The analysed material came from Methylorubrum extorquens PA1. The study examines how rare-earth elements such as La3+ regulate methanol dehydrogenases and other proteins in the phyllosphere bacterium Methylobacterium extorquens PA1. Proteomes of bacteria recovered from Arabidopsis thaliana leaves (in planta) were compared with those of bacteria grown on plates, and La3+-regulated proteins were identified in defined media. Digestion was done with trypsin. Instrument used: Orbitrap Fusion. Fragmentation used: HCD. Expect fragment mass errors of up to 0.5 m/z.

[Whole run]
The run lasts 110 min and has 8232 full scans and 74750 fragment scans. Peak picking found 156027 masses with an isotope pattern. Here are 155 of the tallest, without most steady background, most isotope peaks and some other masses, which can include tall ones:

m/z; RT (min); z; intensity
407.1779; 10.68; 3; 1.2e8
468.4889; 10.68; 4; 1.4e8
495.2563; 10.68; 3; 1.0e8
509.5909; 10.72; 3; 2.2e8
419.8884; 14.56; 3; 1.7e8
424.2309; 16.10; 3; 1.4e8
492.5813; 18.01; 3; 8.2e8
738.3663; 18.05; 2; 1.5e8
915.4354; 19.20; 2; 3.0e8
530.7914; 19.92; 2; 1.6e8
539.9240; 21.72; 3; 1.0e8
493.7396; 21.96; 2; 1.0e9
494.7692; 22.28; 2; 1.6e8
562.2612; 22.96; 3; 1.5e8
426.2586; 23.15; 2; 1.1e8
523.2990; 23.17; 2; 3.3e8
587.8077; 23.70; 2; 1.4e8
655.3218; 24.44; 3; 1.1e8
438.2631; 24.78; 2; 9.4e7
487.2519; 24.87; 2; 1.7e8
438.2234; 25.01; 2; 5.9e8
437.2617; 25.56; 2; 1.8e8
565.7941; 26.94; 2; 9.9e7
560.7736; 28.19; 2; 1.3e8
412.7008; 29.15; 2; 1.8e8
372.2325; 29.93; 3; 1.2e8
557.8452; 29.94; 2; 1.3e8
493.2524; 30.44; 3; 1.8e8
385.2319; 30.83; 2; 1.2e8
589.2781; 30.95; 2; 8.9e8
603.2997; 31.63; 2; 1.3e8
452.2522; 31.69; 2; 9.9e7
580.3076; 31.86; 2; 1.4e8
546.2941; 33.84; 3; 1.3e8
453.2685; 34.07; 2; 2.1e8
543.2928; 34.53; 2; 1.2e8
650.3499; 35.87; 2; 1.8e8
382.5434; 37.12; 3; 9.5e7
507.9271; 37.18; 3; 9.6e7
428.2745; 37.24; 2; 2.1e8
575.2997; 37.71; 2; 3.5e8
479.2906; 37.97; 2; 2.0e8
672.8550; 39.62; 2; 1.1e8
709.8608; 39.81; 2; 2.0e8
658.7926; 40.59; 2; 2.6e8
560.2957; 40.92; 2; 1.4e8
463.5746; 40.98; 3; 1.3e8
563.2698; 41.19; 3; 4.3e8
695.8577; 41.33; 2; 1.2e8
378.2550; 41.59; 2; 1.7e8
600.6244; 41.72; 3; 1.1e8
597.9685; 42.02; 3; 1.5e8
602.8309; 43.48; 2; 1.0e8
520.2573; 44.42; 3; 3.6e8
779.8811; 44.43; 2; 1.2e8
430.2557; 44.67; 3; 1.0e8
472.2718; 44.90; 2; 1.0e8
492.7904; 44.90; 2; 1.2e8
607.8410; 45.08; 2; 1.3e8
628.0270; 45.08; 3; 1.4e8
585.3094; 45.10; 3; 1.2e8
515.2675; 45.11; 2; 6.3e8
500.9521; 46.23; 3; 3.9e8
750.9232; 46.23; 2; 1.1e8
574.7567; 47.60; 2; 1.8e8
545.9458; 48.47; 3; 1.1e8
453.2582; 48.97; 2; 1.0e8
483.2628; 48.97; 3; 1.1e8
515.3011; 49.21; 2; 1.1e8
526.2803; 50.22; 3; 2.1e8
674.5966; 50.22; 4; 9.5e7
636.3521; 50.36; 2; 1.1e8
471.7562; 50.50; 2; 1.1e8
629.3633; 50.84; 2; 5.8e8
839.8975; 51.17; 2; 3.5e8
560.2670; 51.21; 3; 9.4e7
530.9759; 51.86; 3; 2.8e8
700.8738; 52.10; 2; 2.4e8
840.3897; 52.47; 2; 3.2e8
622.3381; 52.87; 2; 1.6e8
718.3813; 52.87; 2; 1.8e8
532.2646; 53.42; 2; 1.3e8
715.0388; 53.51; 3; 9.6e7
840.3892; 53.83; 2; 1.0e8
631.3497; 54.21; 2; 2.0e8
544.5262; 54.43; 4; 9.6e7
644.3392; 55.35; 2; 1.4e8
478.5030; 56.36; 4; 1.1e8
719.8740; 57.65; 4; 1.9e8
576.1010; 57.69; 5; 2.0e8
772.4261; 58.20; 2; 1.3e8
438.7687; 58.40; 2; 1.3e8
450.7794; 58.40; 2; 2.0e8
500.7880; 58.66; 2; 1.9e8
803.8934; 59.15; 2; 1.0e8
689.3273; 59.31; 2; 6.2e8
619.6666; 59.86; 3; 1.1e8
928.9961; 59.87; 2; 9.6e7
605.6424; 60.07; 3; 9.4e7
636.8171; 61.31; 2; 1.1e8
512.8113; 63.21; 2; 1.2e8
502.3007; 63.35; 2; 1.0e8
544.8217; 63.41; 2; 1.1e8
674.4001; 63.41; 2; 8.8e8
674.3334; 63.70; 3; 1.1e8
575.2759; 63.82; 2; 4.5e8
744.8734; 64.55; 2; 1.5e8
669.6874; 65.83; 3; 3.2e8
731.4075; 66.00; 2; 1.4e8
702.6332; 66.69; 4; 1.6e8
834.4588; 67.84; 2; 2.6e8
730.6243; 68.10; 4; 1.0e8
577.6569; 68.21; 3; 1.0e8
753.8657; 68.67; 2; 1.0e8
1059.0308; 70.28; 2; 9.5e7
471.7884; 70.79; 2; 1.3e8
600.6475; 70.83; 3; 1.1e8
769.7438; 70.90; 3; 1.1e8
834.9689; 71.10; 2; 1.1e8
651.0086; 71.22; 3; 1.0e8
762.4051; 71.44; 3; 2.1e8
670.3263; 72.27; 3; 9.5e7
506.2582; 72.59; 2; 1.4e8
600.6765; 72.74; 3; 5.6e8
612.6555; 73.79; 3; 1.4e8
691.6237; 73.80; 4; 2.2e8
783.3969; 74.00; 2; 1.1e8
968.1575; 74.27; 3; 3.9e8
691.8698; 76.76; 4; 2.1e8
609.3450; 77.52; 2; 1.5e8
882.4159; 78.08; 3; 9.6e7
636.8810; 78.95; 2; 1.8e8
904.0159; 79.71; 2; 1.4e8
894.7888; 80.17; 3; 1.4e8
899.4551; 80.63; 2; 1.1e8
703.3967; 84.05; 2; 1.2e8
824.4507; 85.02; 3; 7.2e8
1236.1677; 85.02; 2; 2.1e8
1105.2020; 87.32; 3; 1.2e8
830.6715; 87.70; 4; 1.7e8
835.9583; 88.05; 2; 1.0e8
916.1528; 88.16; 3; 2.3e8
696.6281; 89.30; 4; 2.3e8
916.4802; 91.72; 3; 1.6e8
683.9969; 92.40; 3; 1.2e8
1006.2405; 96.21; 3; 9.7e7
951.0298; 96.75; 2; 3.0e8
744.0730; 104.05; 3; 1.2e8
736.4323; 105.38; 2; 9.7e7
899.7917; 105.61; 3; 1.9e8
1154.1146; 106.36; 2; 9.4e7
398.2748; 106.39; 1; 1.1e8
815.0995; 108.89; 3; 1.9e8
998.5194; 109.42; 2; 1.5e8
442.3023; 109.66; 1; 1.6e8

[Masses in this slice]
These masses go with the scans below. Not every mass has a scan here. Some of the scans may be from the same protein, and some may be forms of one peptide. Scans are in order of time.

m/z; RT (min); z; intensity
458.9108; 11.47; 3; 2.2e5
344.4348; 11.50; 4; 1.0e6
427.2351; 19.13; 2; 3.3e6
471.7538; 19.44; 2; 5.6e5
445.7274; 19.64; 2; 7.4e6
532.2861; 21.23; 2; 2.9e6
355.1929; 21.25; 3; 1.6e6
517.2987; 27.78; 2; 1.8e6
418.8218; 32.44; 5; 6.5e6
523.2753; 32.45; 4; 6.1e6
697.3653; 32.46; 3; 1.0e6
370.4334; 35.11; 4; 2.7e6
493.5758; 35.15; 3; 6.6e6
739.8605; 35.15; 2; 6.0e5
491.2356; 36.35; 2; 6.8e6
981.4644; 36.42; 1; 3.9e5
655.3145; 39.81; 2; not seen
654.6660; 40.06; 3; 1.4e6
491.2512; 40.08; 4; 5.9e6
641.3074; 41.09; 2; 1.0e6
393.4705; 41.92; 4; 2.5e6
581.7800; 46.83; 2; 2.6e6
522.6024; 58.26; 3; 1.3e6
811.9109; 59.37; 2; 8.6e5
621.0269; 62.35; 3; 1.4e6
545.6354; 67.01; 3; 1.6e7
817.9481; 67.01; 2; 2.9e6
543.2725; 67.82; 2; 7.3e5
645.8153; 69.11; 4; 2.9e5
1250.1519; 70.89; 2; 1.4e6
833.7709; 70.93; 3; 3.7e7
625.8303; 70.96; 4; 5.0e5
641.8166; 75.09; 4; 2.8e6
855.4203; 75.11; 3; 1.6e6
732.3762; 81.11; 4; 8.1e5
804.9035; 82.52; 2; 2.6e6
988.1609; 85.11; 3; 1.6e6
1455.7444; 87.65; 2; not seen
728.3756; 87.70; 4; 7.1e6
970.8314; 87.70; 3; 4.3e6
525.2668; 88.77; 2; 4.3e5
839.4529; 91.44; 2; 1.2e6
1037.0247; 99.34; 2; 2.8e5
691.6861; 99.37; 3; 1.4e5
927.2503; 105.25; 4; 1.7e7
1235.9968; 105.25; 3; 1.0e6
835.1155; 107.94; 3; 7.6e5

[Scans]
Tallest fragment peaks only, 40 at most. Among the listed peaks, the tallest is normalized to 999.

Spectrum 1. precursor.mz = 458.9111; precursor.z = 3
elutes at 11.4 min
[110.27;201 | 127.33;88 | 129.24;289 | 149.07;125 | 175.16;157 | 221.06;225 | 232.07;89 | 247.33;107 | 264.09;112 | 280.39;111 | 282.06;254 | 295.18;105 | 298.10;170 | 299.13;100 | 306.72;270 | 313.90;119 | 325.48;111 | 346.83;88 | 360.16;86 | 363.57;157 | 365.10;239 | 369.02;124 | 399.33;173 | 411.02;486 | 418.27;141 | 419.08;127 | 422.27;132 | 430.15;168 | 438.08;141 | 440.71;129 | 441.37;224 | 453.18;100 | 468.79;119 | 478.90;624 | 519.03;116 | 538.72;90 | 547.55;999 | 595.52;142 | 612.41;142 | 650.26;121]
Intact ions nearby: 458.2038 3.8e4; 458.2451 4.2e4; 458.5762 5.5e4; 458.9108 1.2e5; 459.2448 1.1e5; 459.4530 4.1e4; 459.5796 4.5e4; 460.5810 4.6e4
Possible sequences:
- SGHHC(+57.02)ALPALRR	highly likely
Protein: cysteine desulfurase (KEC54_06695, A0AAX3WM19, Methylorubrum extorquens)
Peak assignments: 175.16: y1, 264.09: b3-H2O, 282.06: b3, 306.72: y5++, 411.02: y10+++, 453.18: p-H2O+++, 478.90: y8++, 547.55: y9++, 612.41: y5, 650.26: b6

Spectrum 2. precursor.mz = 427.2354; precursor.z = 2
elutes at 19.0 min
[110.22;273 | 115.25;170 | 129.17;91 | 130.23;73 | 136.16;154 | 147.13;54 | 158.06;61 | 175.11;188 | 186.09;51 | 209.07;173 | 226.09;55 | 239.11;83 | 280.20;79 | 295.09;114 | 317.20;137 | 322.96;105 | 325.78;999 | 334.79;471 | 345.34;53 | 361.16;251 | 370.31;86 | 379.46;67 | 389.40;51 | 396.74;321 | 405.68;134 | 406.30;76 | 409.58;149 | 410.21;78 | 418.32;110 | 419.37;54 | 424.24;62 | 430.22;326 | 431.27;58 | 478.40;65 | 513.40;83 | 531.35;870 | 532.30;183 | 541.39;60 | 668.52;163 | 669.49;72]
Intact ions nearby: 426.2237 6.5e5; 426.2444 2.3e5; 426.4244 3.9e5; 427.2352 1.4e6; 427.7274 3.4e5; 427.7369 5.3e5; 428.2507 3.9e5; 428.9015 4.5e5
Possible sequences:
- (+43.01)-AAHTLAAR	highly likely
Protein: cysteine desulfurase (KEC54_06695, A0AAX3WM19, Methylorubrum extorquens)
Peak assignments: 110.22: immonium H, 115.25: b1, 175.11: y1, 186.09: b2, 295.09: a3, 317.20: y3, 322.96: b3, 325.78: y6-H2O++, 334.79: y6++, 370.31: y7++, 406.30: b4-H2O, 418.32: p-H2O++, 424.24: b4, 430.22: y4, 431.27: y4 iso1, 513.40: y5-H2O, 531.35: y5, 532.30: y5 iso1, 668.52: y6, 669.49: y6 iso1

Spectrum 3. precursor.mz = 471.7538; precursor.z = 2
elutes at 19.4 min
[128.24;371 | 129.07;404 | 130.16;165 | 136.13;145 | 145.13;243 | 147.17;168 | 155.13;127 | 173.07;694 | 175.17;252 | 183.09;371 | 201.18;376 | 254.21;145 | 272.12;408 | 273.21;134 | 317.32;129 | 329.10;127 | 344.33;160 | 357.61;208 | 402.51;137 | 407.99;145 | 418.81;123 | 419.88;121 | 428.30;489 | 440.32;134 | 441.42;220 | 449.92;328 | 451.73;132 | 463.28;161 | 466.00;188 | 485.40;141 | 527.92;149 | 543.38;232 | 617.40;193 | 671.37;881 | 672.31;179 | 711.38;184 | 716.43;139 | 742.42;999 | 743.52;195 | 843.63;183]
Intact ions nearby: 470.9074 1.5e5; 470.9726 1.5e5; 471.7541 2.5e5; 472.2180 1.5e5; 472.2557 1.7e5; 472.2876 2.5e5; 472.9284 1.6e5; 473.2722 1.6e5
Possible sequences:
- VTAGADVGPR	almost certain
Protein: Porin (TK0001_2724, A0A2N9APR3, Methylorubrum extorquens)
Peak assignments: 173.07: a2, 175.17: y1, 183.09: b2-H2O, 201.18: b2, 254.21: b3-H2O or y2-H2O, 272.12: y2 or b3, 329.10: y3 or b4, 428.30: y4, 543.38: y5, 671.37: y7, 672.31: y7 iso1, 742.42: y8, 743.52: y8 iso1

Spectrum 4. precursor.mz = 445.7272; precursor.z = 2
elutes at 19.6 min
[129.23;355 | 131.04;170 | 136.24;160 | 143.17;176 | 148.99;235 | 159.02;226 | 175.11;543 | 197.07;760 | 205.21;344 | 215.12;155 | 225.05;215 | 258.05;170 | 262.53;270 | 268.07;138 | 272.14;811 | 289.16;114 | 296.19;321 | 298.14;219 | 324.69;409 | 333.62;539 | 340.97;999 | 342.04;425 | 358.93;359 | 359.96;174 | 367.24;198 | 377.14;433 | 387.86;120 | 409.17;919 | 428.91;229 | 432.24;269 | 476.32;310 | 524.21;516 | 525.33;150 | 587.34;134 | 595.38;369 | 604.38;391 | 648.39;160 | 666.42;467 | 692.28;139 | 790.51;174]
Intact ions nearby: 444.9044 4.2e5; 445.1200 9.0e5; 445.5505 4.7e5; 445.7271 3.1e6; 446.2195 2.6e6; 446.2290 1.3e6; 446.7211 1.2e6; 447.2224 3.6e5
Possible sequences:
- (-17.03)-QIAADHPR	almost certain
Protein: cysteine desulfurase (KEC54_06695, A0AAX3WM19, Methylorubrum extorquens)
Peak assignments: 175.11: y1, 197.07: a2, 225.05: b2, 262.53: y4++, 268.07: a3, 272.14: y2, 289.16: y5-H2O++, 296.19: b3, 298.14: y5++, 333.62: y6++, 367.24: b4, 409.17: y3, 524.21: y4, 525.33: y4 iso1, 595.38: y5, 648.39: y6-H2O, 666.42: y6

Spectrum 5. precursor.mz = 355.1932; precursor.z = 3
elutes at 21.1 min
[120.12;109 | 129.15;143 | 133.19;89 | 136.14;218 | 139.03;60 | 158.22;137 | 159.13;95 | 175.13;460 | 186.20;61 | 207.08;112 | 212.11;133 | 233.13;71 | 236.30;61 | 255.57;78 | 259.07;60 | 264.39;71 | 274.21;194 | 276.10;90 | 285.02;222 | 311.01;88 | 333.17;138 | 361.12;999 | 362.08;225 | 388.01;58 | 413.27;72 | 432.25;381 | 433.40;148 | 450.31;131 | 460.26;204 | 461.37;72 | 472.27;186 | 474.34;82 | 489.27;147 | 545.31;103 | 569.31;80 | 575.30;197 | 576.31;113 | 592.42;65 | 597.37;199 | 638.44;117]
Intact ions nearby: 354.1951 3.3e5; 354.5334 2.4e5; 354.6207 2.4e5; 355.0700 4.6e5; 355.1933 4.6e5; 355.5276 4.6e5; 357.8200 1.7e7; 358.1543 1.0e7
Possible sequences:
- RFGVDQSVR	almost certain
Protein: cysteine desulfurase (KEC54_06695, A0AAX3WM19, Methylorubrum extorquens)
Peak assignments: 120.12: immonium F, 129.15: a1, 175.13: y1, 236.30: y4-H2O++, 274.21: y2, 276.10: a2, 333.17: a3, 361.12: y3 or b3, 460.26: b4, 461.37: b4 iso1, 472.27: y4-NH3, 489.27: y4, 575.30: b5

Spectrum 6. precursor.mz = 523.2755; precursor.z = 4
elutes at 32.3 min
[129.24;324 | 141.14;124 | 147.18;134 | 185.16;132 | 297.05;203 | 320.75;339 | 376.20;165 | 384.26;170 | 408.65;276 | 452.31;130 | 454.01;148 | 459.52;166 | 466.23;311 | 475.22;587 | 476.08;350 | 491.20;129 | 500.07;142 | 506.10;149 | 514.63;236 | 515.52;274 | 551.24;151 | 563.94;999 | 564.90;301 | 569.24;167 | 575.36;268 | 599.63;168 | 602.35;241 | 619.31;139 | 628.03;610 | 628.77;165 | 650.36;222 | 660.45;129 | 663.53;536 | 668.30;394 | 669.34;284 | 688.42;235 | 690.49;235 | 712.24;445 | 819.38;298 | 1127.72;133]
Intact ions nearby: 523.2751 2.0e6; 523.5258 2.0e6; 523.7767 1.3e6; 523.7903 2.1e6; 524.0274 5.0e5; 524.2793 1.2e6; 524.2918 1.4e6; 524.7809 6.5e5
Possible sequences:
- VTSHGSVPAGAPFDVEHVRK	almost certain
Protein: cysteine desulfurase (KEC54_06695, A0AAX3WM19, Methylorubrum extorquens)
Peak assignments: 147.18: y1, 384.26: y3-H2O or y6++, 475.22: y13+++, 515.52: y8++, 551.24: b6-H2O, 563.94: y9++ or b17+++, 569.24: b6, 599.63: y10++, 628.03: y11++, 650.36: y5-H2O or b7-H2O, 663.53: y12++, 668.30: y5 or b7, 712.24: y13++ or b15++

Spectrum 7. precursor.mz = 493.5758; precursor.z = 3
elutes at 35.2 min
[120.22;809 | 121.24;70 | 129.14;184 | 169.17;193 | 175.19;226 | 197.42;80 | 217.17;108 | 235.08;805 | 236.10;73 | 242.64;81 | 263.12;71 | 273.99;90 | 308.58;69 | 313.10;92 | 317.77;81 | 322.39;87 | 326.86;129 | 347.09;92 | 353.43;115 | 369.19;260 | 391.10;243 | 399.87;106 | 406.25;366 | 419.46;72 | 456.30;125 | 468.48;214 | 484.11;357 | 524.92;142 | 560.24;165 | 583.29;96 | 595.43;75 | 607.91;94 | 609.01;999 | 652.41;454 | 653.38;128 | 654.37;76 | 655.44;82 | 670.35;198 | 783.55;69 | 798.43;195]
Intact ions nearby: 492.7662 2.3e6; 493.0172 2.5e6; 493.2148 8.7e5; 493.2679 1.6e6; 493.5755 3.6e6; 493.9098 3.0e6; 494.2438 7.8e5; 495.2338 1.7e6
Possible sequences:
- DFPALHQSVN(+0.98)GHR	almost certain
Protein: cysteine desulfurase (KEC54_06695, A0AAX3WM19, Methylorubrum extorquens)
Peak assignments: 120.22: immonium F, 175.19: y1, 235.08: a2, 242.64: y4++, 263.12: b2, 326.86: y6-H2O++, 369.19: y3, 399.87: y7++, 406.25: y11+++, 468.48: y8++, 484.11: y4, 524.92: y9++, 560.24: y10++, 583.29: y5, 609.01: y11++, 670.35: y6, 798.43: y7

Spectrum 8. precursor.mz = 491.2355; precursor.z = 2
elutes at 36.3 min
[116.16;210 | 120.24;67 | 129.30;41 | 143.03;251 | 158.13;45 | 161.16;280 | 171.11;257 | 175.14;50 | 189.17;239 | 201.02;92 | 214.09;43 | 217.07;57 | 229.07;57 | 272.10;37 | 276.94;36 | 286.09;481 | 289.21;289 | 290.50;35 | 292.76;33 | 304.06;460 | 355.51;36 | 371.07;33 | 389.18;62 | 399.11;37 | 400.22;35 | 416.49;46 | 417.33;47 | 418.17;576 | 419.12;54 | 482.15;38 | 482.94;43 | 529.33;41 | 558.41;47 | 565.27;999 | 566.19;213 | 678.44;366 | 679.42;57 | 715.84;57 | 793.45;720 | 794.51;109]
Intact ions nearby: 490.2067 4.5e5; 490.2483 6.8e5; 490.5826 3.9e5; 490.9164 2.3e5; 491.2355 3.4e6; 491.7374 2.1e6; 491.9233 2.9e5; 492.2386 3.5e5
Possible sequences:
- STDLFEGGR	almost certain
Protein: cysteine desulfurase (KEC54_06695, A0AAX3WM19, Methylorubrum extorquens)
Peak assignments: 120.24: immonium F, 158.13: y1-NH3, 161.16: a2, 171.11: b2-H2O, 175.14: y1, 189.17: b2, 214.09: y2-H2O, 272.10: y3-NH3, 286.09: b3-H2O, 289.21: y3, 304.06: b3, 417.33: b4, 418.17: y4, 419.12: y4 iso1, 565.27: y5, 566.19: y5 iso1, 678.44: y6, 679.42: y6 iso1, 793.45: y7, 794.51: y7 iso1

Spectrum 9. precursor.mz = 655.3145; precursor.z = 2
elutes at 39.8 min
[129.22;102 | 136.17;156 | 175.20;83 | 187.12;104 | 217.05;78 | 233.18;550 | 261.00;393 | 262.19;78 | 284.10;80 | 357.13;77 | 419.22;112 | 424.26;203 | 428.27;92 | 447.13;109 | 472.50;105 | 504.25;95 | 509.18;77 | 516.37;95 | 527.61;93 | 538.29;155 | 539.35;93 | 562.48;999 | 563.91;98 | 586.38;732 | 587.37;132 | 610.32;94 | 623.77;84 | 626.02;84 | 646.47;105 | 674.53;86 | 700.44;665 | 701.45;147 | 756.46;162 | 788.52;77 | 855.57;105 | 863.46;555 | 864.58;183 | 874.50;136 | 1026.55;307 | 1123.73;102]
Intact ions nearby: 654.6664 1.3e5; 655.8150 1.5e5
Possible sequences:
- ADPYYNPNLSR	almost certain
Protein: Putative glycosyl transferase (TK0001_4075, A0A2N9ATL1, Methylorubrum extorquens)
Peak assignments: 136.17: immonium Y, 175.20: y1, 187.12: b2, 262.19: y2, 284.10: b3, 357.13: y3-H2O, 419.22: a4, 447.13: b4, 562.48: y9++, 586.38: y5, 587.37: y5 iso1, 610.32: b5, 646.47: p-H2O++, 700.44: y6, 701.45: y6 iso1, 863.46: y7, 864.58: y7 iso1, 1026.55: y8, 1123.73: y9

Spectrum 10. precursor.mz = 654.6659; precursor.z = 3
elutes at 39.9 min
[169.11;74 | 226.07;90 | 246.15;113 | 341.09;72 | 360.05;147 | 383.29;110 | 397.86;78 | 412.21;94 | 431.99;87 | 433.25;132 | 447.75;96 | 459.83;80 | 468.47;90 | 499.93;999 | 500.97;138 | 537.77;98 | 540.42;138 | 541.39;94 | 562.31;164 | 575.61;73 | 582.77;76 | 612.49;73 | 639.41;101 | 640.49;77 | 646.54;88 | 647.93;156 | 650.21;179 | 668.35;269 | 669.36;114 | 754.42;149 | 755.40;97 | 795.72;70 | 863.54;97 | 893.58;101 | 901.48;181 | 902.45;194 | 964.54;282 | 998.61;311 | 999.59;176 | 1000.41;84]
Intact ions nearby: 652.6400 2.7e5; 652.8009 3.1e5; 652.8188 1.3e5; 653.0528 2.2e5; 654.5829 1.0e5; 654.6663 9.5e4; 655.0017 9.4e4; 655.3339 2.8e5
Possible sequences:
- VTSHGSVPAGAPFDVEHVR	highly likely
Protein: cysteine desulfurase (KEC54_06695, A0AAX3WM19, Methylorubrum extorquens)
Peak assignments: 383.29: b8++, 499.93: y8++, 540.42: y4, 639.41: y5, 647.93: y12++, 668.35: b7, 669.36: b7 iso1, 754.42: y6, 893.58: b10, 901.48: y7, 964.54: b11, 998.61: y8, 999.59: y8 iso1

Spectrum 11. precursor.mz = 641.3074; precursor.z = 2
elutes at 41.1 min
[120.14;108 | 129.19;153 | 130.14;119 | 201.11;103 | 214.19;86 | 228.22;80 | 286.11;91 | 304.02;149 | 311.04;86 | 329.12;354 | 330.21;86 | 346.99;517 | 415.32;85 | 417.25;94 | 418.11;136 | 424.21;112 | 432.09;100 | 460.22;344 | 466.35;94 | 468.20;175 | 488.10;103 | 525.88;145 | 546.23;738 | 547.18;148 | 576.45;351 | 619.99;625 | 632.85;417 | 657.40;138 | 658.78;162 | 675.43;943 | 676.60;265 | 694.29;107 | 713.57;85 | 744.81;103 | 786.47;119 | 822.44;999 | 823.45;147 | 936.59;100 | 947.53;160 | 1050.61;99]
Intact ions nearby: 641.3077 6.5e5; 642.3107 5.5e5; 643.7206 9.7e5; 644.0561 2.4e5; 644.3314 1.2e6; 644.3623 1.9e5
Possible sequences:
- (+43.01)-STDLFEGGREK	highly likely
Protein: cysteine desulfurase (KEC54_06695, A0AAX3WM19, Methylorubrum extorquens)
Peak assignments: 120.14: immonium F, 129.19: y1-H2O, 214.19: b2-H2O, 329.12: b3-H2O, 346.99: b3, 415.32: y3-NH3, 432.09: y3 or a4, 460.22: b4, 468.20: y8++, 525.88: y9++, 546.23: y5, 547.18: y5 iso1, 576.45: y10++, 657.40: y6-H2O, 675.43: y6, 676.60: y6 iso1, 822.44: y7, 823.45: y7 iso1, 1050.61: y9

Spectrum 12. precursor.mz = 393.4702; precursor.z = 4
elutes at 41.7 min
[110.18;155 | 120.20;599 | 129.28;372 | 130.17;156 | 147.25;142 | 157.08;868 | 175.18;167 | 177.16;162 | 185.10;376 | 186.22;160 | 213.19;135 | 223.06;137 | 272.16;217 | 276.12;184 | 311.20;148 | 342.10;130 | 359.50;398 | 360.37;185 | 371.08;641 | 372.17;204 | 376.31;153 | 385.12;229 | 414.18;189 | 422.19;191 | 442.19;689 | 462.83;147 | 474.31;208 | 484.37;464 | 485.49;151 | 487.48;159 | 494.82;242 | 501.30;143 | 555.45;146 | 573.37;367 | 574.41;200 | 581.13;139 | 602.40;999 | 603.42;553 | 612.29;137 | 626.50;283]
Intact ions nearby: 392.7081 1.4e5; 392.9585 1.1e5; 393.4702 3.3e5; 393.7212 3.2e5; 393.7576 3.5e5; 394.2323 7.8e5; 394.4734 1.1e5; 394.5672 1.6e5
Possible sequences:
- ANGFAHALAPHLVPR	almost certain
Protein: cysteine desulfurase (KEC54_06695, A0AAX3WM19, Methylorubrum extorquens)
Peak assignments: 110.18: immonium H, 120.20: immonium F, 157.08: y1-H2O, 175.18: y1, 272.16: y2, 311.20: y5++, 371.08: y10+++ or y3, 484.37: y4, 485.49: y4 iso1, 487.48: y9++

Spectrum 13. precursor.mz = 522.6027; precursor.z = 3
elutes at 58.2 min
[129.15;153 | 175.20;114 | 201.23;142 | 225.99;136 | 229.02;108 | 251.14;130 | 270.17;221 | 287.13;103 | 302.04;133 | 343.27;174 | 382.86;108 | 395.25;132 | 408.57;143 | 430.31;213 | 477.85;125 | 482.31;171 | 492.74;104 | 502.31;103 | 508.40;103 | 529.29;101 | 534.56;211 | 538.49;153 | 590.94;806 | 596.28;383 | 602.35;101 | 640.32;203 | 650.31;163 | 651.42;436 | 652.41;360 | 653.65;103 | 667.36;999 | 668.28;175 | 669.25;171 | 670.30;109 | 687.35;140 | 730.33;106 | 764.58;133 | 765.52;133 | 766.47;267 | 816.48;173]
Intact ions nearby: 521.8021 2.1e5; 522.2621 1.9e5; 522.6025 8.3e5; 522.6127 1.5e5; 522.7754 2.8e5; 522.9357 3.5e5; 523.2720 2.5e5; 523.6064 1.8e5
Possible sequences:
- GTTEAINLVANSYGR	almost certain
Protein: cysteine desulfurase (KEC54_06695, A0AAX3WM19, Methylorubrum extorquens)
Peak assignments: 175.20: y1, 395.25: y3, 482.31: y4, 596.28: y5, 650.31: y6-NH3, 667.36: y6, 668.28: y6 iso1, 687.35: b7, 766.47: y7

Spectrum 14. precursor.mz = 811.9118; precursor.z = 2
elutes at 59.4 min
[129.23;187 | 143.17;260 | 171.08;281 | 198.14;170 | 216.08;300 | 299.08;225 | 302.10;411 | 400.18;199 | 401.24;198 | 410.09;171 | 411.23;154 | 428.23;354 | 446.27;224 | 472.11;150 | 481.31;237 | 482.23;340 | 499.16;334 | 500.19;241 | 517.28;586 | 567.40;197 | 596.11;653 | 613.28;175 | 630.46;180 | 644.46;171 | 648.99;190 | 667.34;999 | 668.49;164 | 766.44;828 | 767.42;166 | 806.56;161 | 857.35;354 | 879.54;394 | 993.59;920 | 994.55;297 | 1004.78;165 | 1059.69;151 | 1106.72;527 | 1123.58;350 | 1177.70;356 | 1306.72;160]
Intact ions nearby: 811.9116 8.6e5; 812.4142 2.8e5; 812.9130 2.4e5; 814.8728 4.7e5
Against scan 13, this peptide measures about 57.02 Da heavier. The peaks in common include scan 13's y4, y6 and y7.
Possible sequences:
- (+57.02)-GTTEAINLVANSYGR	about even
Protein: cysteine desulfurase (KEC54_06695, A0AAX3WM19, Methylorubrum extorquens), if the peptide is right
Peak assignments: 198.14: b2-H2O, 216.08: b2, 299.08: b3-H2O, 428.23: b4-H2O, 446.27: b4, 482.23: y4, 517.28: b5, 630.46: b6, 667.34: y6, 668.49: y6 iso1, 766.44: y7, 767.42: y7 iso1, 857.35: b8, 879.54: y8, 993.59: y9, 994.55: y9 iso1, 1106.72: y10, 1123.58: b11-H2O, 1177.70: y11, 1306.72: y12

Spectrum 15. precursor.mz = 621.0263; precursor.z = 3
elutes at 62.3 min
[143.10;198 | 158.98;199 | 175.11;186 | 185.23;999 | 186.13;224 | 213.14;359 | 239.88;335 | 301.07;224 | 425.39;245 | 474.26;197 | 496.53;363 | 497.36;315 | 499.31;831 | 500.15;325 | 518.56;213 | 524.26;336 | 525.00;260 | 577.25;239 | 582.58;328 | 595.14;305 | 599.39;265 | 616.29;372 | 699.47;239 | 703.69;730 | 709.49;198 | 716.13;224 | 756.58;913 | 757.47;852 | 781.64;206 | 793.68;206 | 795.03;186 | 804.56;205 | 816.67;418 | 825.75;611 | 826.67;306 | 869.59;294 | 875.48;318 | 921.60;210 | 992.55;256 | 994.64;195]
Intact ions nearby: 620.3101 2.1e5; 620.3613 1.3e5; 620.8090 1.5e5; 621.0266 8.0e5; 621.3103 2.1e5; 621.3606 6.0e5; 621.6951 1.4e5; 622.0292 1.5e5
Possible sequences:
- IVSVTHVANALGTVNPIR	almost certain
Protein: cysteine desulfurase (KEC54_06695, A0AAX3WM19, Methylorubrum extorquens)
Peak assignments: 175.11: y1, 185.23: a2, 213.14: b2, 499.31: y4, 500.15: y4 iso1, 699.47: y6, 756.58: y7, 781.64: y15++, 869.59: y8, 921.60: b9, 992.55: b10

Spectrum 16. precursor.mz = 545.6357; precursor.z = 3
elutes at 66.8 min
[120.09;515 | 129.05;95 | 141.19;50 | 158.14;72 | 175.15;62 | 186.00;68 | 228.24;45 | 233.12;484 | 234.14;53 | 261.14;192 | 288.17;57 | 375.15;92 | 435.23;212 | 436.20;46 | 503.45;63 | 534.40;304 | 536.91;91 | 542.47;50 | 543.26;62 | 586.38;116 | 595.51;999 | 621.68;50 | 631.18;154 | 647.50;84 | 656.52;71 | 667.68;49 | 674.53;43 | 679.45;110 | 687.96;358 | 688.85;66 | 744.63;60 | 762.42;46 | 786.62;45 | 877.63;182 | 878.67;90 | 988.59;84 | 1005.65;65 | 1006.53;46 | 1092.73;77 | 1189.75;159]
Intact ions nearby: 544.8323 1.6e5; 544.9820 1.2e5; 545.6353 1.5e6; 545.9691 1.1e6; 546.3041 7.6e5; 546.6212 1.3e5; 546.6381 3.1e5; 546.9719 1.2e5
Possible sequences:
- FLNAPSKDDIVFLR	almost certain
Protein: cysteine desulfurase (KEC54_06695, A0AAX3WM19, Methylorubrum extorquens)
Peak assignments: 120.09: immonium F, 158.14: y1-NH3, 175.15: y1, 233.12: a2, 261.14: b2, 288.17: y2, 375.15: b3, 435.23: y3, 436.20: y3 iso1, 503.45: y8++, 534.40: y4, 542.47: b10-H2O++, 543.26: b5, 586.38: y10-H2O++, 595.51: y10++, 631.18: y11++, 647.50: y5, 674.53: b12++, 687.96: y12++, 762.42: y6, 877.63: y7, 878.67: y7 iso1, 988.59: b9, 1005.65: y8, 1006.53: y8 iso1, 1092.73: y9, 1189.75: y10

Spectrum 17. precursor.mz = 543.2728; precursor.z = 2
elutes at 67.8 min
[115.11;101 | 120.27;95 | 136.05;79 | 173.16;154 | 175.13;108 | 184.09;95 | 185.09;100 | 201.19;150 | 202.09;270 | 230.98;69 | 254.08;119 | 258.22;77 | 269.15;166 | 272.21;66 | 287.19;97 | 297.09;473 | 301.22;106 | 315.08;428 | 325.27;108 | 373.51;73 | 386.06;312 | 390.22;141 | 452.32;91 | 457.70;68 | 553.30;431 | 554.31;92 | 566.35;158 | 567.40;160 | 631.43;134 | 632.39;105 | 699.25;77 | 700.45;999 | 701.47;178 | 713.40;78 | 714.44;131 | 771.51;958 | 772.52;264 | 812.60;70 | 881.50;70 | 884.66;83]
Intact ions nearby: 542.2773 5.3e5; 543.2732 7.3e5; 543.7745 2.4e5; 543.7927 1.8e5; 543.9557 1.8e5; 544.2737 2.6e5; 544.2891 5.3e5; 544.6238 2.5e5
Possible sequences:
- (+43.01)-ASLAFYNTR	highly likely
Protein: cysteine desulfurase (KEC54_06695, A0AAX3WM19, Methylorubrum extorquens)
Peak assignments: 115.11: b1, 136.05: immonium Y, 175.13: y1, 184.09: b2-H2O, 185.09: b2-NH3, 202.09: b2, 258.22: y2-H2O, 287.19: a3, 297.09: b3-H2O, 315.08: b3, 386.06: y6++ or b4, 390.22: y3, 553.30: y4, 554.31: y4 iso1, 700.45: y5, 701.47: y5 iso1, 771.51: y6, 772.52: y6 iso1

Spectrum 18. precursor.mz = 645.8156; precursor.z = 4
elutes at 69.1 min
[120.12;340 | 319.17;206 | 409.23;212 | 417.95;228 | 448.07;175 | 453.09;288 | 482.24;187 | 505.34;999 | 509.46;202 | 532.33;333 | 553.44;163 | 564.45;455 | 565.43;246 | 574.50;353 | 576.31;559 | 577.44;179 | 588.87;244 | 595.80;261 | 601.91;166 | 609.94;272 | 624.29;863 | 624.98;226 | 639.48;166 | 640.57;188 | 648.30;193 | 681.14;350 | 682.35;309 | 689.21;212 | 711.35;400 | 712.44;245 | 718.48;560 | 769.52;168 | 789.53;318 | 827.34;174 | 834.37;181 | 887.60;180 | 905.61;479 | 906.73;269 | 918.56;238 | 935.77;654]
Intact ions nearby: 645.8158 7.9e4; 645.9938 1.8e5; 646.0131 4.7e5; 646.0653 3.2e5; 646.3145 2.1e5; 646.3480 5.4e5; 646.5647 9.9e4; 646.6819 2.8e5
Possible sequences:
- HLLEAM(+15.99)PPWQGGGHMIEDVTFAK	highly likely
Protein: cysteine desulfurase (KEC54_06695, A0AAX3WM19, Methylorubrum extorquens)
Peak assignments: 120.12: immonium F, 564.45: b5, 595.80: y10++, 624.29: y11++ or y17+++, 681.14: y13++, 711.35: b6, 905.61: b8, 906.73: b8 iso1, 935.77: y17++

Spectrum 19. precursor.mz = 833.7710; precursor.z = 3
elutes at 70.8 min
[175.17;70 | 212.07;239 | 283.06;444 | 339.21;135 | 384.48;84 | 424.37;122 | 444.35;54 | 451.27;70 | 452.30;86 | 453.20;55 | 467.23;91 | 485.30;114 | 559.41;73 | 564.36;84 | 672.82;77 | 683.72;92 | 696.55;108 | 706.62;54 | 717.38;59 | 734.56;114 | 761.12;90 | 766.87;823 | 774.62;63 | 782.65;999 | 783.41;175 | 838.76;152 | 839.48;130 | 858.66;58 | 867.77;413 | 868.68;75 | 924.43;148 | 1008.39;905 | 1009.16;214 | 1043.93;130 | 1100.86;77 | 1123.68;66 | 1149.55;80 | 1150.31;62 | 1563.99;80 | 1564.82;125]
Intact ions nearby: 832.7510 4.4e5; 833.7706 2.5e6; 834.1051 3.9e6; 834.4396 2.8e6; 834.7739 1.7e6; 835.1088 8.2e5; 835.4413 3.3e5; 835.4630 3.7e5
Possible sequences:
- TTPNAPALGLPTGNAGDLAHADLVGR	almost certain
Protein: cysteine desulfurase (KEC54_06695, A0AAX3WM19, Methylorubrum extorquens)
Peak assignments: 384.48: y7++, 444.35: y4, 485.30: b5, 559.41: y5, 564.36: b6-H2O, 672.82: y21+++, 683.72: y14++, 766.87: y24+++ or b8, 782.65: y16++, 838.76: y8, 867.77: y18++, 924.43: y19++, 1008.39: y21++, 1043.93: y22++, 1100.86: y23++, 1123.68: y11, 1149.55: y24++, 1563.99: y16

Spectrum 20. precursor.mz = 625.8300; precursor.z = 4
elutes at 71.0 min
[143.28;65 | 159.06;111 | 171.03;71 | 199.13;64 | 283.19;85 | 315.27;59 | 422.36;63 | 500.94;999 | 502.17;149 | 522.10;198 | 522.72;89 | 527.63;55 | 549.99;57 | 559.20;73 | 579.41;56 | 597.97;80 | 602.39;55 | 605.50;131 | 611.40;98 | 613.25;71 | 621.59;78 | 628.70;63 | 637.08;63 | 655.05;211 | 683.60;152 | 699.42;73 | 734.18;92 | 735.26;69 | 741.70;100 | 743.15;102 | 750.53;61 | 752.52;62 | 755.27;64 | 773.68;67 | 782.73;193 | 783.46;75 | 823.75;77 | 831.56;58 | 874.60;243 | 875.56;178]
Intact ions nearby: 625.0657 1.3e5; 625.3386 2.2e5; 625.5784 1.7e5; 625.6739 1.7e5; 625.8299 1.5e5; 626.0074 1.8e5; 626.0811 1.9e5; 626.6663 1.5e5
Possible sequences:
- TTPNAPALGLPTGNAGDLAHADLVGR isolated at M+1	more likely than not
Protein: cysteine desulfurase (KEC54_06695, A0AAX3WM19, Methylorubrum extorquens), if the peptide is right
Peak assignments: 522.10: y16+++, 559.20: y5, 597.97: y12++, 613.25: y6-NH3, 655.05: y13++, 683.60: y14++, 734.18: y15++ or y23+++, 782.73: y16++, 831.56: b18++

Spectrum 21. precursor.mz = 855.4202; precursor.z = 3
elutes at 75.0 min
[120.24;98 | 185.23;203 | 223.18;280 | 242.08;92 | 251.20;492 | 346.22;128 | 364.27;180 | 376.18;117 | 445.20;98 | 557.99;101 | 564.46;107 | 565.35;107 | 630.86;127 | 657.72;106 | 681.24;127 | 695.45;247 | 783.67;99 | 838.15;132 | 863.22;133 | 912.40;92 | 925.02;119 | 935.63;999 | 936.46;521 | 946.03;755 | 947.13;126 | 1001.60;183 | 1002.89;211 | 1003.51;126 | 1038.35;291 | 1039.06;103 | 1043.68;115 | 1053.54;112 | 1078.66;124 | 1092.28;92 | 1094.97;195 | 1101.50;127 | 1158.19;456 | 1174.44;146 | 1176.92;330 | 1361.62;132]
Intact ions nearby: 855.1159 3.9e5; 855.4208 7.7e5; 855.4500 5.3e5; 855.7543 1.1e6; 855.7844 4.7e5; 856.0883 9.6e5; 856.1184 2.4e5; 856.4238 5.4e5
Compared with scan 18, this peptide measures about 15.99 Da lighter. Shared peaks include scan 18's b5, y13++ and y17++. Shifted by that mass: scan 18's b6 to 695.45.
Possible sequences:
- HLLEAMPPWQGGGHMIEDVTFAK	highly likely
Protein: cysteine desulfurase (KEC54_06695, A0AAX3WM19, Methylorubrum extorquens)
Peak assignments: 120.24: immonium F, 223.18: a2, 251.20: b2, 346.22: b3-H2O, 364.27: b3, 445.20: b8++, 564.46: b5, 565.35: y5, 630.86: b11++, 681.24: y13++, 695.45: b6, 935.63: y17++, 1053.54: y9, 1101.50: y20++, 1174.44: b21++, 1361.62: y13

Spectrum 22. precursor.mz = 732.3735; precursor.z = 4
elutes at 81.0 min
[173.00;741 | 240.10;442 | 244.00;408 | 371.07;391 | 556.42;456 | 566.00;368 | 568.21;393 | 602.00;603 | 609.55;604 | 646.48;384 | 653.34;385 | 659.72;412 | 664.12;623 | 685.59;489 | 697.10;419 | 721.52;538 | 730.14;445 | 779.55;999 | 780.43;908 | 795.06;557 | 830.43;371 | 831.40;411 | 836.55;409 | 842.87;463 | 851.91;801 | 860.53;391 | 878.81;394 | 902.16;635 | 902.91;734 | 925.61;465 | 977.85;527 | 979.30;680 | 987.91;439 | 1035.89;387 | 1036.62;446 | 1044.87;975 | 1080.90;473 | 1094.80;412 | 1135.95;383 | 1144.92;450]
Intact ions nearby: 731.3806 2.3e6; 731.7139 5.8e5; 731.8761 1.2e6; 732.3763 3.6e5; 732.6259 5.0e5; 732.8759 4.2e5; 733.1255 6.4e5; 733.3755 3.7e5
Possible sequences:
- ASVM(+15.99)SFTVDGLTNEAVAHHLDSLGIAVR	highly likely
Protein: cysteine desulfurase (KEC54_06695, A0AAX3WM19, Methylorubrum extorquens)
Peak assignments: 568.21: y16+++, 602.00: y17+++, 730.14: y14++, 830.43: y8, 851.91: y16++, 902.16: y17++, 1044.87: y20++, 1144.92: y22++

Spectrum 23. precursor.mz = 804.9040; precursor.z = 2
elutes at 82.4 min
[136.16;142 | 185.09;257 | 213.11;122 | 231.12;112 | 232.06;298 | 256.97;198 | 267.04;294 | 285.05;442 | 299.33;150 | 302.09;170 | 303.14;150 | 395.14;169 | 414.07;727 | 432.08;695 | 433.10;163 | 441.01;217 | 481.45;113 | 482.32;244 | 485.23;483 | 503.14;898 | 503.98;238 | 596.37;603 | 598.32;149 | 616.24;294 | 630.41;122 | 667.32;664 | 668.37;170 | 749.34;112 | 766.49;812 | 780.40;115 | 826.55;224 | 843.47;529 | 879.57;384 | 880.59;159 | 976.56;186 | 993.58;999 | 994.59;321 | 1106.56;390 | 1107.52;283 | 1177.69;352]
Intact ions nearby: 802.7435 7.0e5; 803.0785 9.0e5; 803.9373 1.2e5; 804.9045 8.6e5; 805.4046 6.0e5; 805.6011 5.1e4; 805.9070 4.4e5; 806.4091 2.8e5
Compared with scan 13, the neutral mass is about 43.01 Da heavier. Recurring here: that scan's y3, y4, y5, y6 and y7.
Possible sequences:
- (+43.01)-GTTEAINLVANSYGR	highly likely
Protein: cysteine desulfurase (KEC54_06695, A0AAX3WM19, Methylorubrum extorquens)
Peak assignments: 136.16: immonium Y, 232.06: y2, 285.05: b3-H2O, 395.14: y3, 414.07: b4-H2O, 432.08: b4, 433.10: b4 iso1, 482.32: y4, 485.23: b5-H2O, 503.14: b5, 503.98: b5 iso1, 596.37: y5, 598.32: b6-H2O, 616.24: b6, 667.32: y6, 668.37: y6 iso1, 749.34: y7-NH3, 766.49: y7, 826.55: b8-NH3, 843.47: b8, 879.57: y8, 880.59: y8 iso1, 976.56: y9-NH3, 993.58: y9, 994.59: y9 iso1, 1106.56: y10, 1107.52: y10 iso1, 1177.69: y11

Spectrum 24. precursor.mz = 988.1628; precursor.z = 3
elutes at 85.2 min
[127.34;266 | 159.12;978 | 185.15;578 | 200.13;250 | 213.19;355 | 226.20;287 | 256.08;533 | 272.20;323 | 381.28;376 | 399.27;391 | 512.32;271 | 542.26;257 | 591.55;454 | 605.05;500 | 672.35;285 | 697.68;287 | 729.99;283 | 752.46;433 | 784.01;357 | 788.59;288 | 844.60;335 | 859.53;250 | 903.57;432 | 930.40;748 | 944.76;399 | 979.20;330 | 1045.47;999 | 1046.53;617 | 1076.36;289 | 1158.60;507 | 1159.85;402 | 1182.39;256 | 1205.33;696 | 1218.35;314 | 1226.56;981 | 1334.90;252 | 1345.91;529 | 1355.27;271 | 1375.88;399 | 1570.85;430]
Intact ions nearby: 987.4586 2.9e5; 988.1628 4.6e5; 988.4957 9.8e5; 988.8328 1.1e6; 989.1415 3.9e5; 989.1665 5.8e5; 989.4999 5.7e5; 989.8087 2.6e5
Possible sequences:
- LVWLDNAATTHK(+43.01)PQSVIDATSEFYGR	less likely
Protein: cysteine desulfurase (KEC54_06695, A0AAX3WM19, Methylorubrum extorquens), if the peptide is right
Peak assignments: 159.12: immonium W, 185.15: a2, 200.13: b3++, 213.19: b2, 381.28: b3-H2O, 399.27: b3, 512.32: b4, 542.26: y4, 697.68: b12++, 844.60: b15-H2O++, 859.53: y7, 930.40: y8, 1045.47: y9, 1046.53: y9 iso1, 1076.36: y19++, 1158.60: y10, 1226.56: y22++, 1375.88: y24++

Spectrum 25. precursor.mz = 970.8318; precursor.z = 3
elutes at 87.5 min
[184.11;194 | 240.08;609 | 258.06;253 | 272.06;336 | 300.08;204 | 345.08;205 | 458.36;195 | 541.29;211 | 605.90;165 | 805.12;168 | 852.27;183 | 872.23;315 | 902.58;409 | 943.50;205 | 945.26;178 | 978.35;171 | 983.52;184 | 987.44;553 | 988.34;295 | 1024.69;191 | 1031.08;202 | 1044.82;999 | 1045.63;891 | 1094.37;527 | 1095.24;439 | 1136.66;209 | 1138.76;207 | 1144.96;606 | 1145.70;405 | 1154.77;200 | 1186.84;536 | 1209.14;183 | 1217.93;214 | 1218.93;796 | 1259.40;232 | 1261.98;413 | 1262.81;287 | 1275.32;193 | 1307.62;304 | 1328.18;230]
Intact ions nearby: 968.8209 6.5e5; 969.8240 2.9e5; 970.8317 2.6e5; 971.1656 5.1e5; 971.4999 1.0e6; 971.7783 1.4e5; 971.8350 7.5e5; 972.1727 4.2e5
Possible sequences:
- ASVMSFTVDGLTNEAVAHHLDSLGIAVR	highly likely
Protein: cysteine desulfurase (KEC54_06695, A0AAX3WM19, Methylorubrum extorquens)
Peak assignments: 240.08: b3-H2O, 258.06: b3, 345.08: y3, 458.36: y4, 943.50: y9, 987.44: y19++, 1044.82: y20++, 1094.37: y21++, 1144.96: y22++, 1209.14: y23-H2O++, 1217.93: y23++ or b24-H2O++, 1261.98: y24++

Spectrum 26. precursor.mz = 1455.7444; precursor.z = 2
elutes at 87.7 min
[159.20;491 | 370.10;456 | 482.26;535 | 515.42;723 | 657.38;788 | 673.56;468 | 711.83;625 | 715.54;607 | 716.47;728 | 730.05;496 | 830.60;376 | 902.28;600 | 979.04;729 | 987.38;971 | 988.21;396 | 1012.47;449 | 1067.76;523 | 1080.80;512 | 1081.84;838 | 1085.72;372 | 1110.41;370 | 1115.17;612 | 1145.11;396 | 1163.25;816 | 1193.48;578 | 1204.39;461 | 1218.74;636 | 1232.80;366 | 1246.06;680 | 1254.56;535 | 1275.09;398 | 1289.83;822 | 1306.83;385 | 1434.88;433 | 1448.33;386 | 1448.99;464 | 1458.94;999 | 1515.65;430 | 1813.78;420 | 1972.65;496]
Against scan 22, the neutral mass is about 15.99 Da lighter. Shared peaks include that scan's y8, y14++ and y17++.
Possible sequences:
- ASVMSFTVDGLTNEAVAHHLDSLGIAVR	highly likely
Protein: cysteine desulfurase (KEC54_06695, A0AAX3WM19, Methylorubrum extorquens)
Peak assignments: 159.20: b2, 515.42: y5, 715.54: y7, 730.05: y14++, 830.60: y8, 902.28: y17++, 987.38: y19++, 1080.80: y10, 1458.94: y14

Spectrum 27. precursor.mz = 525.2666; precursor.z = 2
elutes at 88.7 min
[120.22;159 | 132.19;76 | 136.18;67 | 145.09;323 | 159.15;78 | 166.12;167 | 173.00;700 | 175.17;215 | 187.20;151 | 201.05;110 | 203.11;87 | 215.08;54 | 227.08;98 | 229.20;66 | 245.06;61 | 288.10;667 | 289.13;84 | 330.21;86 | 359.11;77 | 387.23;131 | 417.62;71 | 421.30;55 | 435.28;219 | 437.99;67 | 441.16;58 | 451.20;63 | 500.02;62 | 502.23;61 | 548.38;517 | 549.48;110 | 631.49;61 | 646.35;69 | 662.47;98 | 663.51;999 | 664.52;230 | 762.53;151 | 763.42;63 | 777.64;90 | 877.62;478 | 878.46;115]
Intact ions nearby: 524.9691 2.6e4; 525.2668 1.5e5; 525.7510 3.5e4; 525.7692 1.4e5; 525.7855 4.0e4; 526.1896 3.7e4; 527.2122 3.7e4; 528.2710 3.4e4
Possible sequences:
- (+43.01)-EDVDLFLR	highly likely
Protein: cysteine desulfurase (KEC54_06695, A0AAX3WM19, Methylorubrum extorquens)
Peak assignments: 120.22: immonium F, 145.09: a1, 173.00: b1, 175.17: y1, 288.10: b2, 359.11: a3, 387.23: b3, 435.28: y3, 502.23: b4, 548.38: y4, 549.48: y4 iso1, 646.35: y5-NH3, 663.51: y5, 664.52: y5 iso1, 762.53: y6, 763.42: y6 iso1, 877.62: y7, 878.46: y7 iso1

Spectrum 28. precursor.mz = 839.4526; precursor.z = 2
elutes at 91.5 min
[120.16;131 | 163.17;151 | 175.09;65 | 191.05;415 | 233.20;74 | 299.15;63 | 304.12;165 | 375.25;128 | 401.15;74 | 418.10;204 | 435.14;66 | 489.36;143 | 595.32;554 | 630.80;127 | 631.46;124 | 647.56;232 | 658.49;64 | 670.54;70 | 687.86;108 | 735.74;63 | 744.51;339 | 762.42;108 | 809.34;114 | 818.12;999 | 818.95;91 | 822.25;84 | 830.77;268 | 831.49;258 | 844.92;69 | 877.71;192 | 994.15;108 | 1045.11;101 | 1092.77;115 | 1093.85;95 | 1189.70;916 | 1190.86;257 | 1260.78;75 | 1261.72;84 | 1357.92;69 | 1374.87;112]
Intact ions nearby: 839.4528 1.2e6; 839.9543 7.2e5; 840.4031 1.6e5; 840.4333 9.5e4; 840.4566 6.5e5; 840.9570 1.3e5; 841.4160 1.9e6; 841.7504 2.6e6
Against scan 16, the neutral mass is about 43.01 Da heavier. The peaks in common include that scan's y5, y6, y7, y9, y10, y10++, y11++ and y12++. Shifted by that mass: scan 16's b2 to 304.12, b3 to 418.10.
Possible sequences:
- (+43.01)-FLNAPSKDDIVFLR	highly likely
Protein: cysteine desulfurase (KEC54_06695, A0AAX3WM19, Methylorubrum extorquens)
Peak assignments: 120.16: immonium F, 163.17: a1, 175.09: y1, 191.05: b1, 304.12: b2, 401.15: b3-NH3, 418.10: b3, 435.14: y3, 489.36: b4, 595.32: y10++, 630.80: y11++, 647.56: y5, 687.86: y12++, 735.74: y13-H2O++, 744.51: y13++, 762.42: y6, 830.77: p-H2O++, 877.71: y7, 1092.77: y9, 1093.85: y9 iso1, 1189.70: y10, 1190.86: y10 iso1, 1260.78: y11, 1357.92: y12-NH3, 1374.87: y12

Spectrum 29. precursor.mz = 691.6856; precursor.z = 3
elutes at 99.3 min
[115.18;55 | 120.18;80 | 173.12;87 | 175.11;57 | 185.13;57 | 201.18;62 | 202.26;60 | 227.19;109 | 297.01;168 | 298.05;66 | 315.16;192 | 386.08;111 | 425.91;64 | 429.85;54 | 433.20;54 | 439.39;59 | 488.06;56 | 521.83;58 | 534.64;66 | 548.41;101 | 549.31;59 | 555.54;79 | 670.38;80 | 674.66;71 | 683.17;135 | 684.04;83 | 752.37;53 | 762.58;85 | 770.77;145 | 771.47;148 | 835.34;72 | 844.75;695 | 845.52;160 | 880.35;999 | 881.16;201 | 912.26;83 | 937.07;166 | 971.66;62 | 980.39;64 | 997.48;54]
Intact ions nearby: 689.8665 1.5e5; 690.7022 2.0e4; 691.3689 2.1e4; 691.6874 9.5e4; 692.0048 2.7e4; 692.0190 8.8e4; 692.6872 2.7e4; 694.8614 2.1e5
Relative to scan 17, the neutral mass is about 987.50 Da heavier. The peaks in common include that scan's b1, b3 and y1.
Possible sequences:
- (+43.01)-ASLAFYNTREDVDLFLR	highly likely
Protein: cysteine desulfurase (KEC54_06695, A0AAX3WM19, Methylorubrum extorquens)
Peak assignments: 115.18: b1, 120.18: immonium F, 175.11: y1, 315.16: b3, 386.08: b4, 439.39: y7++, 548.41: y4, 762.58: y6, 770.77: y12++, 844.75: y13++, 880.35: y14++, 980.39: y16++

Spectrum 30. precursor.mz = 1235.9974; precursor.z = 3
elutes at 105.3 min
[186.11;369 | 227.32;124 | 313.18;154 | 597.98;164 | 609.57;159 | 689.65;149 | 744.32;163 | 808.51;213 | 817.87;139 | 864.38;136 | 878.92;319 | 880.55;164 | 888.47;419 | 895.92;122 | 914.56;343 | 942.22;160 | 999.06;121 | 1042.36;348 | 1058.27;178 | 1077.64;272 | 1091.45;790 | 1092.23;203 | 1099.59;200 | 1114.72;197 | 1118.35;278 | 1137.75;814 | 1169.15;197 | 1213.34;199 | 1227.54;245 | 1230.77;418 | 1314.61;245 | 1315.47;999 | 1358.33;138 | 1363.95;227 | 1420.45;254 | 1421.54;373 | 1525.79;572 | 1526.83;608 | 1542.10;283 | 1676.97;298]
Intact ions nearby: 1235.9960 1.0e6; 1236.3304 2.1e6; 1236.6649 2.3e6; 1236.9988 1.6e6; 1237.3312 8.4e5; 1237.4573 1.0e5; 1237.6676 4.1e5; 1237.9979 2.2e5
Possible sequences:
- ANIGPGDEIIVSTIEHHANIVPWQLLAQATGATIR	highly likely
Protein: cysteine desulfurase (KEC54_06695, A0AAX3WM19, Methylorubrum extorquens)
Peak assignments: 186.11: b2, 227.32: b5++, 313.18: b7++, 888.47: y9, 1091.45: b21++, 1099.59: y20++, 1114.72: y11, 1314.61: y24++, 1363.95: y25++, 1420.45: y26++, 1525.79: y14, 1526.83: y14 iso1

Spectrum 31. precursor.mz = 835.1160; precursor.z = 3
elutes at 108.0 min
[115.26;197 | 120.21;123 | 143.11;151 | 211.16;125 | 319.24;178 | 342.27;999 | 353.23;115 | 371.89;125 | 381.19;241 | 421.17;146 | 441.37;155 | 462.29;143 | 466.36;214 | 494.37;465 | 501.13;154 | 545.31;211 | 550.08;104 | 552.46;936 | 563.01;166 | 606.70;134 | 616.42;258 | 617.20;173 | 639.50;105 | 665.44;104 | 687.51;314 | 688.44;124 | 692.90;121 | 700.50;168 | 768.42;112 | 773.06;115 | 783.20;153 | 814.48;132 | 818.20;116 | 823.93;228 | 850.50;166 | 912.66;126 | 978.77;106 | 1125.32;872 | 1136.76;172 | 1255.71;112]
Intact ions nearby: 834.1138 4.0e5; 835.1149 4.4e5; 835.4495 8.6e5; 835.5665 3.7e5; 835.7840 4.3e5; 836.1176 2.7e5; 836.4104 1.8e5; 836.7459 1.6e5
Possible sequences:
- (+43.01)-VIPVNDRGEIIFEQYAALLSGR	about even
Protein: cysteine desulfurase (KEC54_06695, A0AAX3WM19, Methylorubrum extorquens), if the peptide is right
Peak assignments: 120.21: immonium F, 143.11: b1, 319.24: y3, 353.23: b3, 545.31: y5, 616.42: y6, 687.51: y7, 688.44: y7 iso1, 850.50: y8, 1136.76: b20++ or b10

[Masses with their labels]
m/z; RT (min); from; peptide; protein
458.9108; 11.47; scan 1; SGHHC(+57.02)ALPALRR; cysteine desulfurase (A0AAX3WM19)
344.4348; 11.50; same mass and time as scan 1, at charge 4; SGHHC(+57.02)ALPALRR; cysteine desulfurase (A0AAX3WM19)
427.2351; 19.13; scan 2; (+43.01)-AAHTLAAR; cysteine desulfurase (A0AAX3WM19)
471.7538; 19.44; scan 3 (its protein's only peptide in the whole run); VTAGADVGPR; Porin (A0A2N9APR3) (rests on one peptide)
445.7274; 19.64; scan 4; (-17.03)-QIAADHPR; cysteine desulfurase (A0AAX3WM19)
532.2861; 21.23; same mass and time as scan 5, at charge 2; RFGVDQSVR; cysteine desulfurase (A0AAX3WM19)
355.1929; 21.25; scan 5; RFGVDQSVR; cysteine desulfurase (A0AAX3WM19)
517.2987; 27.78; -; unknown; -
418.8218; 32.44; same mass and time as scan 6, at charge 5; VTSHGSVPAGAPFDVEHVRK; cysteine desulfurase (A0AAX3WM19)
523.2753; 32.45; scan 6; VTSHGSVPAGAPFDVEHVRK; cysteine desulfurase (A0AAX3WM19)
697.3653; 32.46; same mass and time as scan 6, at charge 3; VTSHGSVPAGAPFDVEHVRK; cysteine desulfurase (A0AAX3WM19)
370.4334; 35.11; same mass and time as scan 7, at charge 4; DFPALHQSVN(+0.98)GHR; cysteine desulfurase (A0AAX3WM19)
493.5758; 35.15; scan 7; DFPALHQSVN(+0.98)GHR; cysteine desulfurase (A0AAX3WM19)
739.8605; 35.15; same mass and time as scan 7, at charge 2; DFPALHQSVN(+0.98)GHR; cysteine desulfurase (A0AAX3WM19)
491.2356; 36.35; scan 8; STDLFEGGR; cysteine desulfurase (A0AAX3WM19)
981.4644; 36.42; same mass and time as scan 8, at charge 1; STDLFEGGR; cysteine desulfurase (A0AAX3WM19)
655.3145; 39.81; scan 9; ADPYYNPNLSR; Putative glycosyl transferase (A0A2N9ATL1)
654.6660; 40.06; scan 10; VTSHGSVPAGAPFDVEHVR; cysteine desulfurase (A0AAX3WM19)
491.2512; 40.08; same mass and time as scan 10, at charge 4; VTSHGSVPAGAPFDVEHVR; cysteine desulfurase (A0AAX3WM19)
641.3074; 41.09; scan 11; (+43.01)-STDLFEGGREK; cysteine desulfurase (A0AAX3WM19)
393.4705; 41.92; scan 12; ANGFAHALAPHLVPR; cysteine desulfurase (A0AAX3WM19)
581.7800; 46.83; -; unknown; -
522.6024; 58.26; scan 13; GTTEAINLVANSYGR; cysteine desulfurase (A0AAX3WM19)
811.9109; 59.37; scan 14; (+57.02)-GTTEAINLVANSYGR (uncertain); cysteine desulfurase (A0AAX3WM19), if the peptide is right
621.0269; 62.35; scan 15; IVSVTHVANALGTVNPIR; cysteine desulfurase (A0AAX3WM19)
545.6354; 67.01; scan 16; FLNAPSKDDIVFLR; cysteine desulfurase (A0AAX3WM19)
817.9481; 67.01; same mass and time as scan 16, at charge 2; FLNAPSKDDIVFLR; cysteine desulfurase (A0AAX3WM19)
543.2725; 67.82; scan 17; (+43.01)-ASLAFYNTR; cysteine desulfurase (A0AAX3WM19)
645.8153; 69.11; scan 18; HLLEAM(+15.99)PPWQGGGHMIEDVTFAK; cysteine desulfurase (A0AAX3WM19)
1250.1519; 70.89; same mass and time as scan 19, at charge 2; TTPNAPALGLPTGNAGDLAHADLVGR; cysteine desulfurase (A0AAX3WM19)
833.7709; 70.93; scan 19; TTPNAPALGLPTGNAGDLAHADLVGR; cysteine desulfurase (A0AAX3WM19)
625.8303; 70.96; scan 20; TTPNAPALGLPTGNAGDLAHADLVGR isolated at M+1 (uncertain); cysteine desulfurase (A0AAX3WM19), if the peptide is right
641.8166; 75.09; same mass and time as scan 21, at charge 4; HLLEAMPPWQGGGHMIEDVTFAK; cysteine desulfurase (A0AAX3WM19)
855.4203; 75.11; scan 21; HLLEAMPPWQGGGHMIEDVTFAK; cysteine desulfurase (A0AAX3WM19)
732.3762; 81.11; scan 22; ASVM(+15.99)SFTVDGLTNEAVAHHLDSLGIAVR; cysteine desulfurase (A0AAX3WM19)
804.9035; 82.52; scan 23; (+43.01)-GTTEAINLVANSYGR; cysteine desulfurase (A0AAX3WM19)
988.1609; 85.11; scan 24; LVWLDNAATTHK(+43.01)PQSVIDATSEFYGR (only a guess); cysteine desulfurase (A0AAX3WM19), if the peptide is right
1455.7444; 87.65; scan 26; ASVMSFTVDGLTNEAVAHHLDSLGIAVR; cysteine desulfurase (A0AAX3WM19)
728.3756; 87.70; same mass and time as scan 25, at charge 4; ASVMSFTVDGLTNEAVAHHLDSLGIAVR; cysteine desulfurase (A0AAX3WM19)
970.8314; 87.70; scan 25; ASVMSFTVDGLTNEAVAHHLDSLGIAVR; cysteine desulfurase (A0AAX3WM19)
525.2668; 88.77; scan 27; (+43.01)-EDVDLFLR; cysteine desulfurase (A0AAX3WM19)
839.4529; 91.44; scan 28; (+43.01)-FLNAPSKDDIVFLR; cysteine desulfurase (A0AAX3WM19)
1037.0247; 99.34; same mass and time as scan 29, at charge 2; (+43.01)-ASLAFYNTREDVDLFLR; cysteine desulfurase (A0AAX3WM19)
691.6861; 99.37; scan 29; (+43.01)-ASLAFYNTREDVDLFLR; cysteine desulfurase (A0AAX3WM19)
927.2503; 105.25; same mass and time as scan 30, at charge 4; ANIGPGDEIIVSTIEHHANIVPWQLLAQATGATIR; cysteine desulfurase (A0AAX3WM19)
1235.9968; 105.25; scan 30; ANIGPGDEIIVSTIEHHANIVPWQLLAQATGATIR; cysteine desulfurase (A0AAX3WM19)
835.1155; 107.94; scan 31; (+43.01)-VIPVNDRGEIIFEQYAALLSGR (only a guess); cysteine desulfurase (A0AAX3WM19), if the peptide is right

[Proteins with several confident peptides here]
- Scans 1, 2, 4, 5, 6, 7, 8, 10, 11, 12, 13, 15, 16, 17, 18, 19, 21, 22, 23, 25, 26, 27, 28, 29 and 30: 20 peptides of cysteine desulfurase (KEC54_06695, A0AAX3WM19, Methylorubrum extorquens). These scans cover residues 2-27, 172-194, 261-293, 327-345, 349-412, 437-454, 511-533 and 602-666 of its 674 residues. Scans 14, 20, 24 and 31 may belong here too.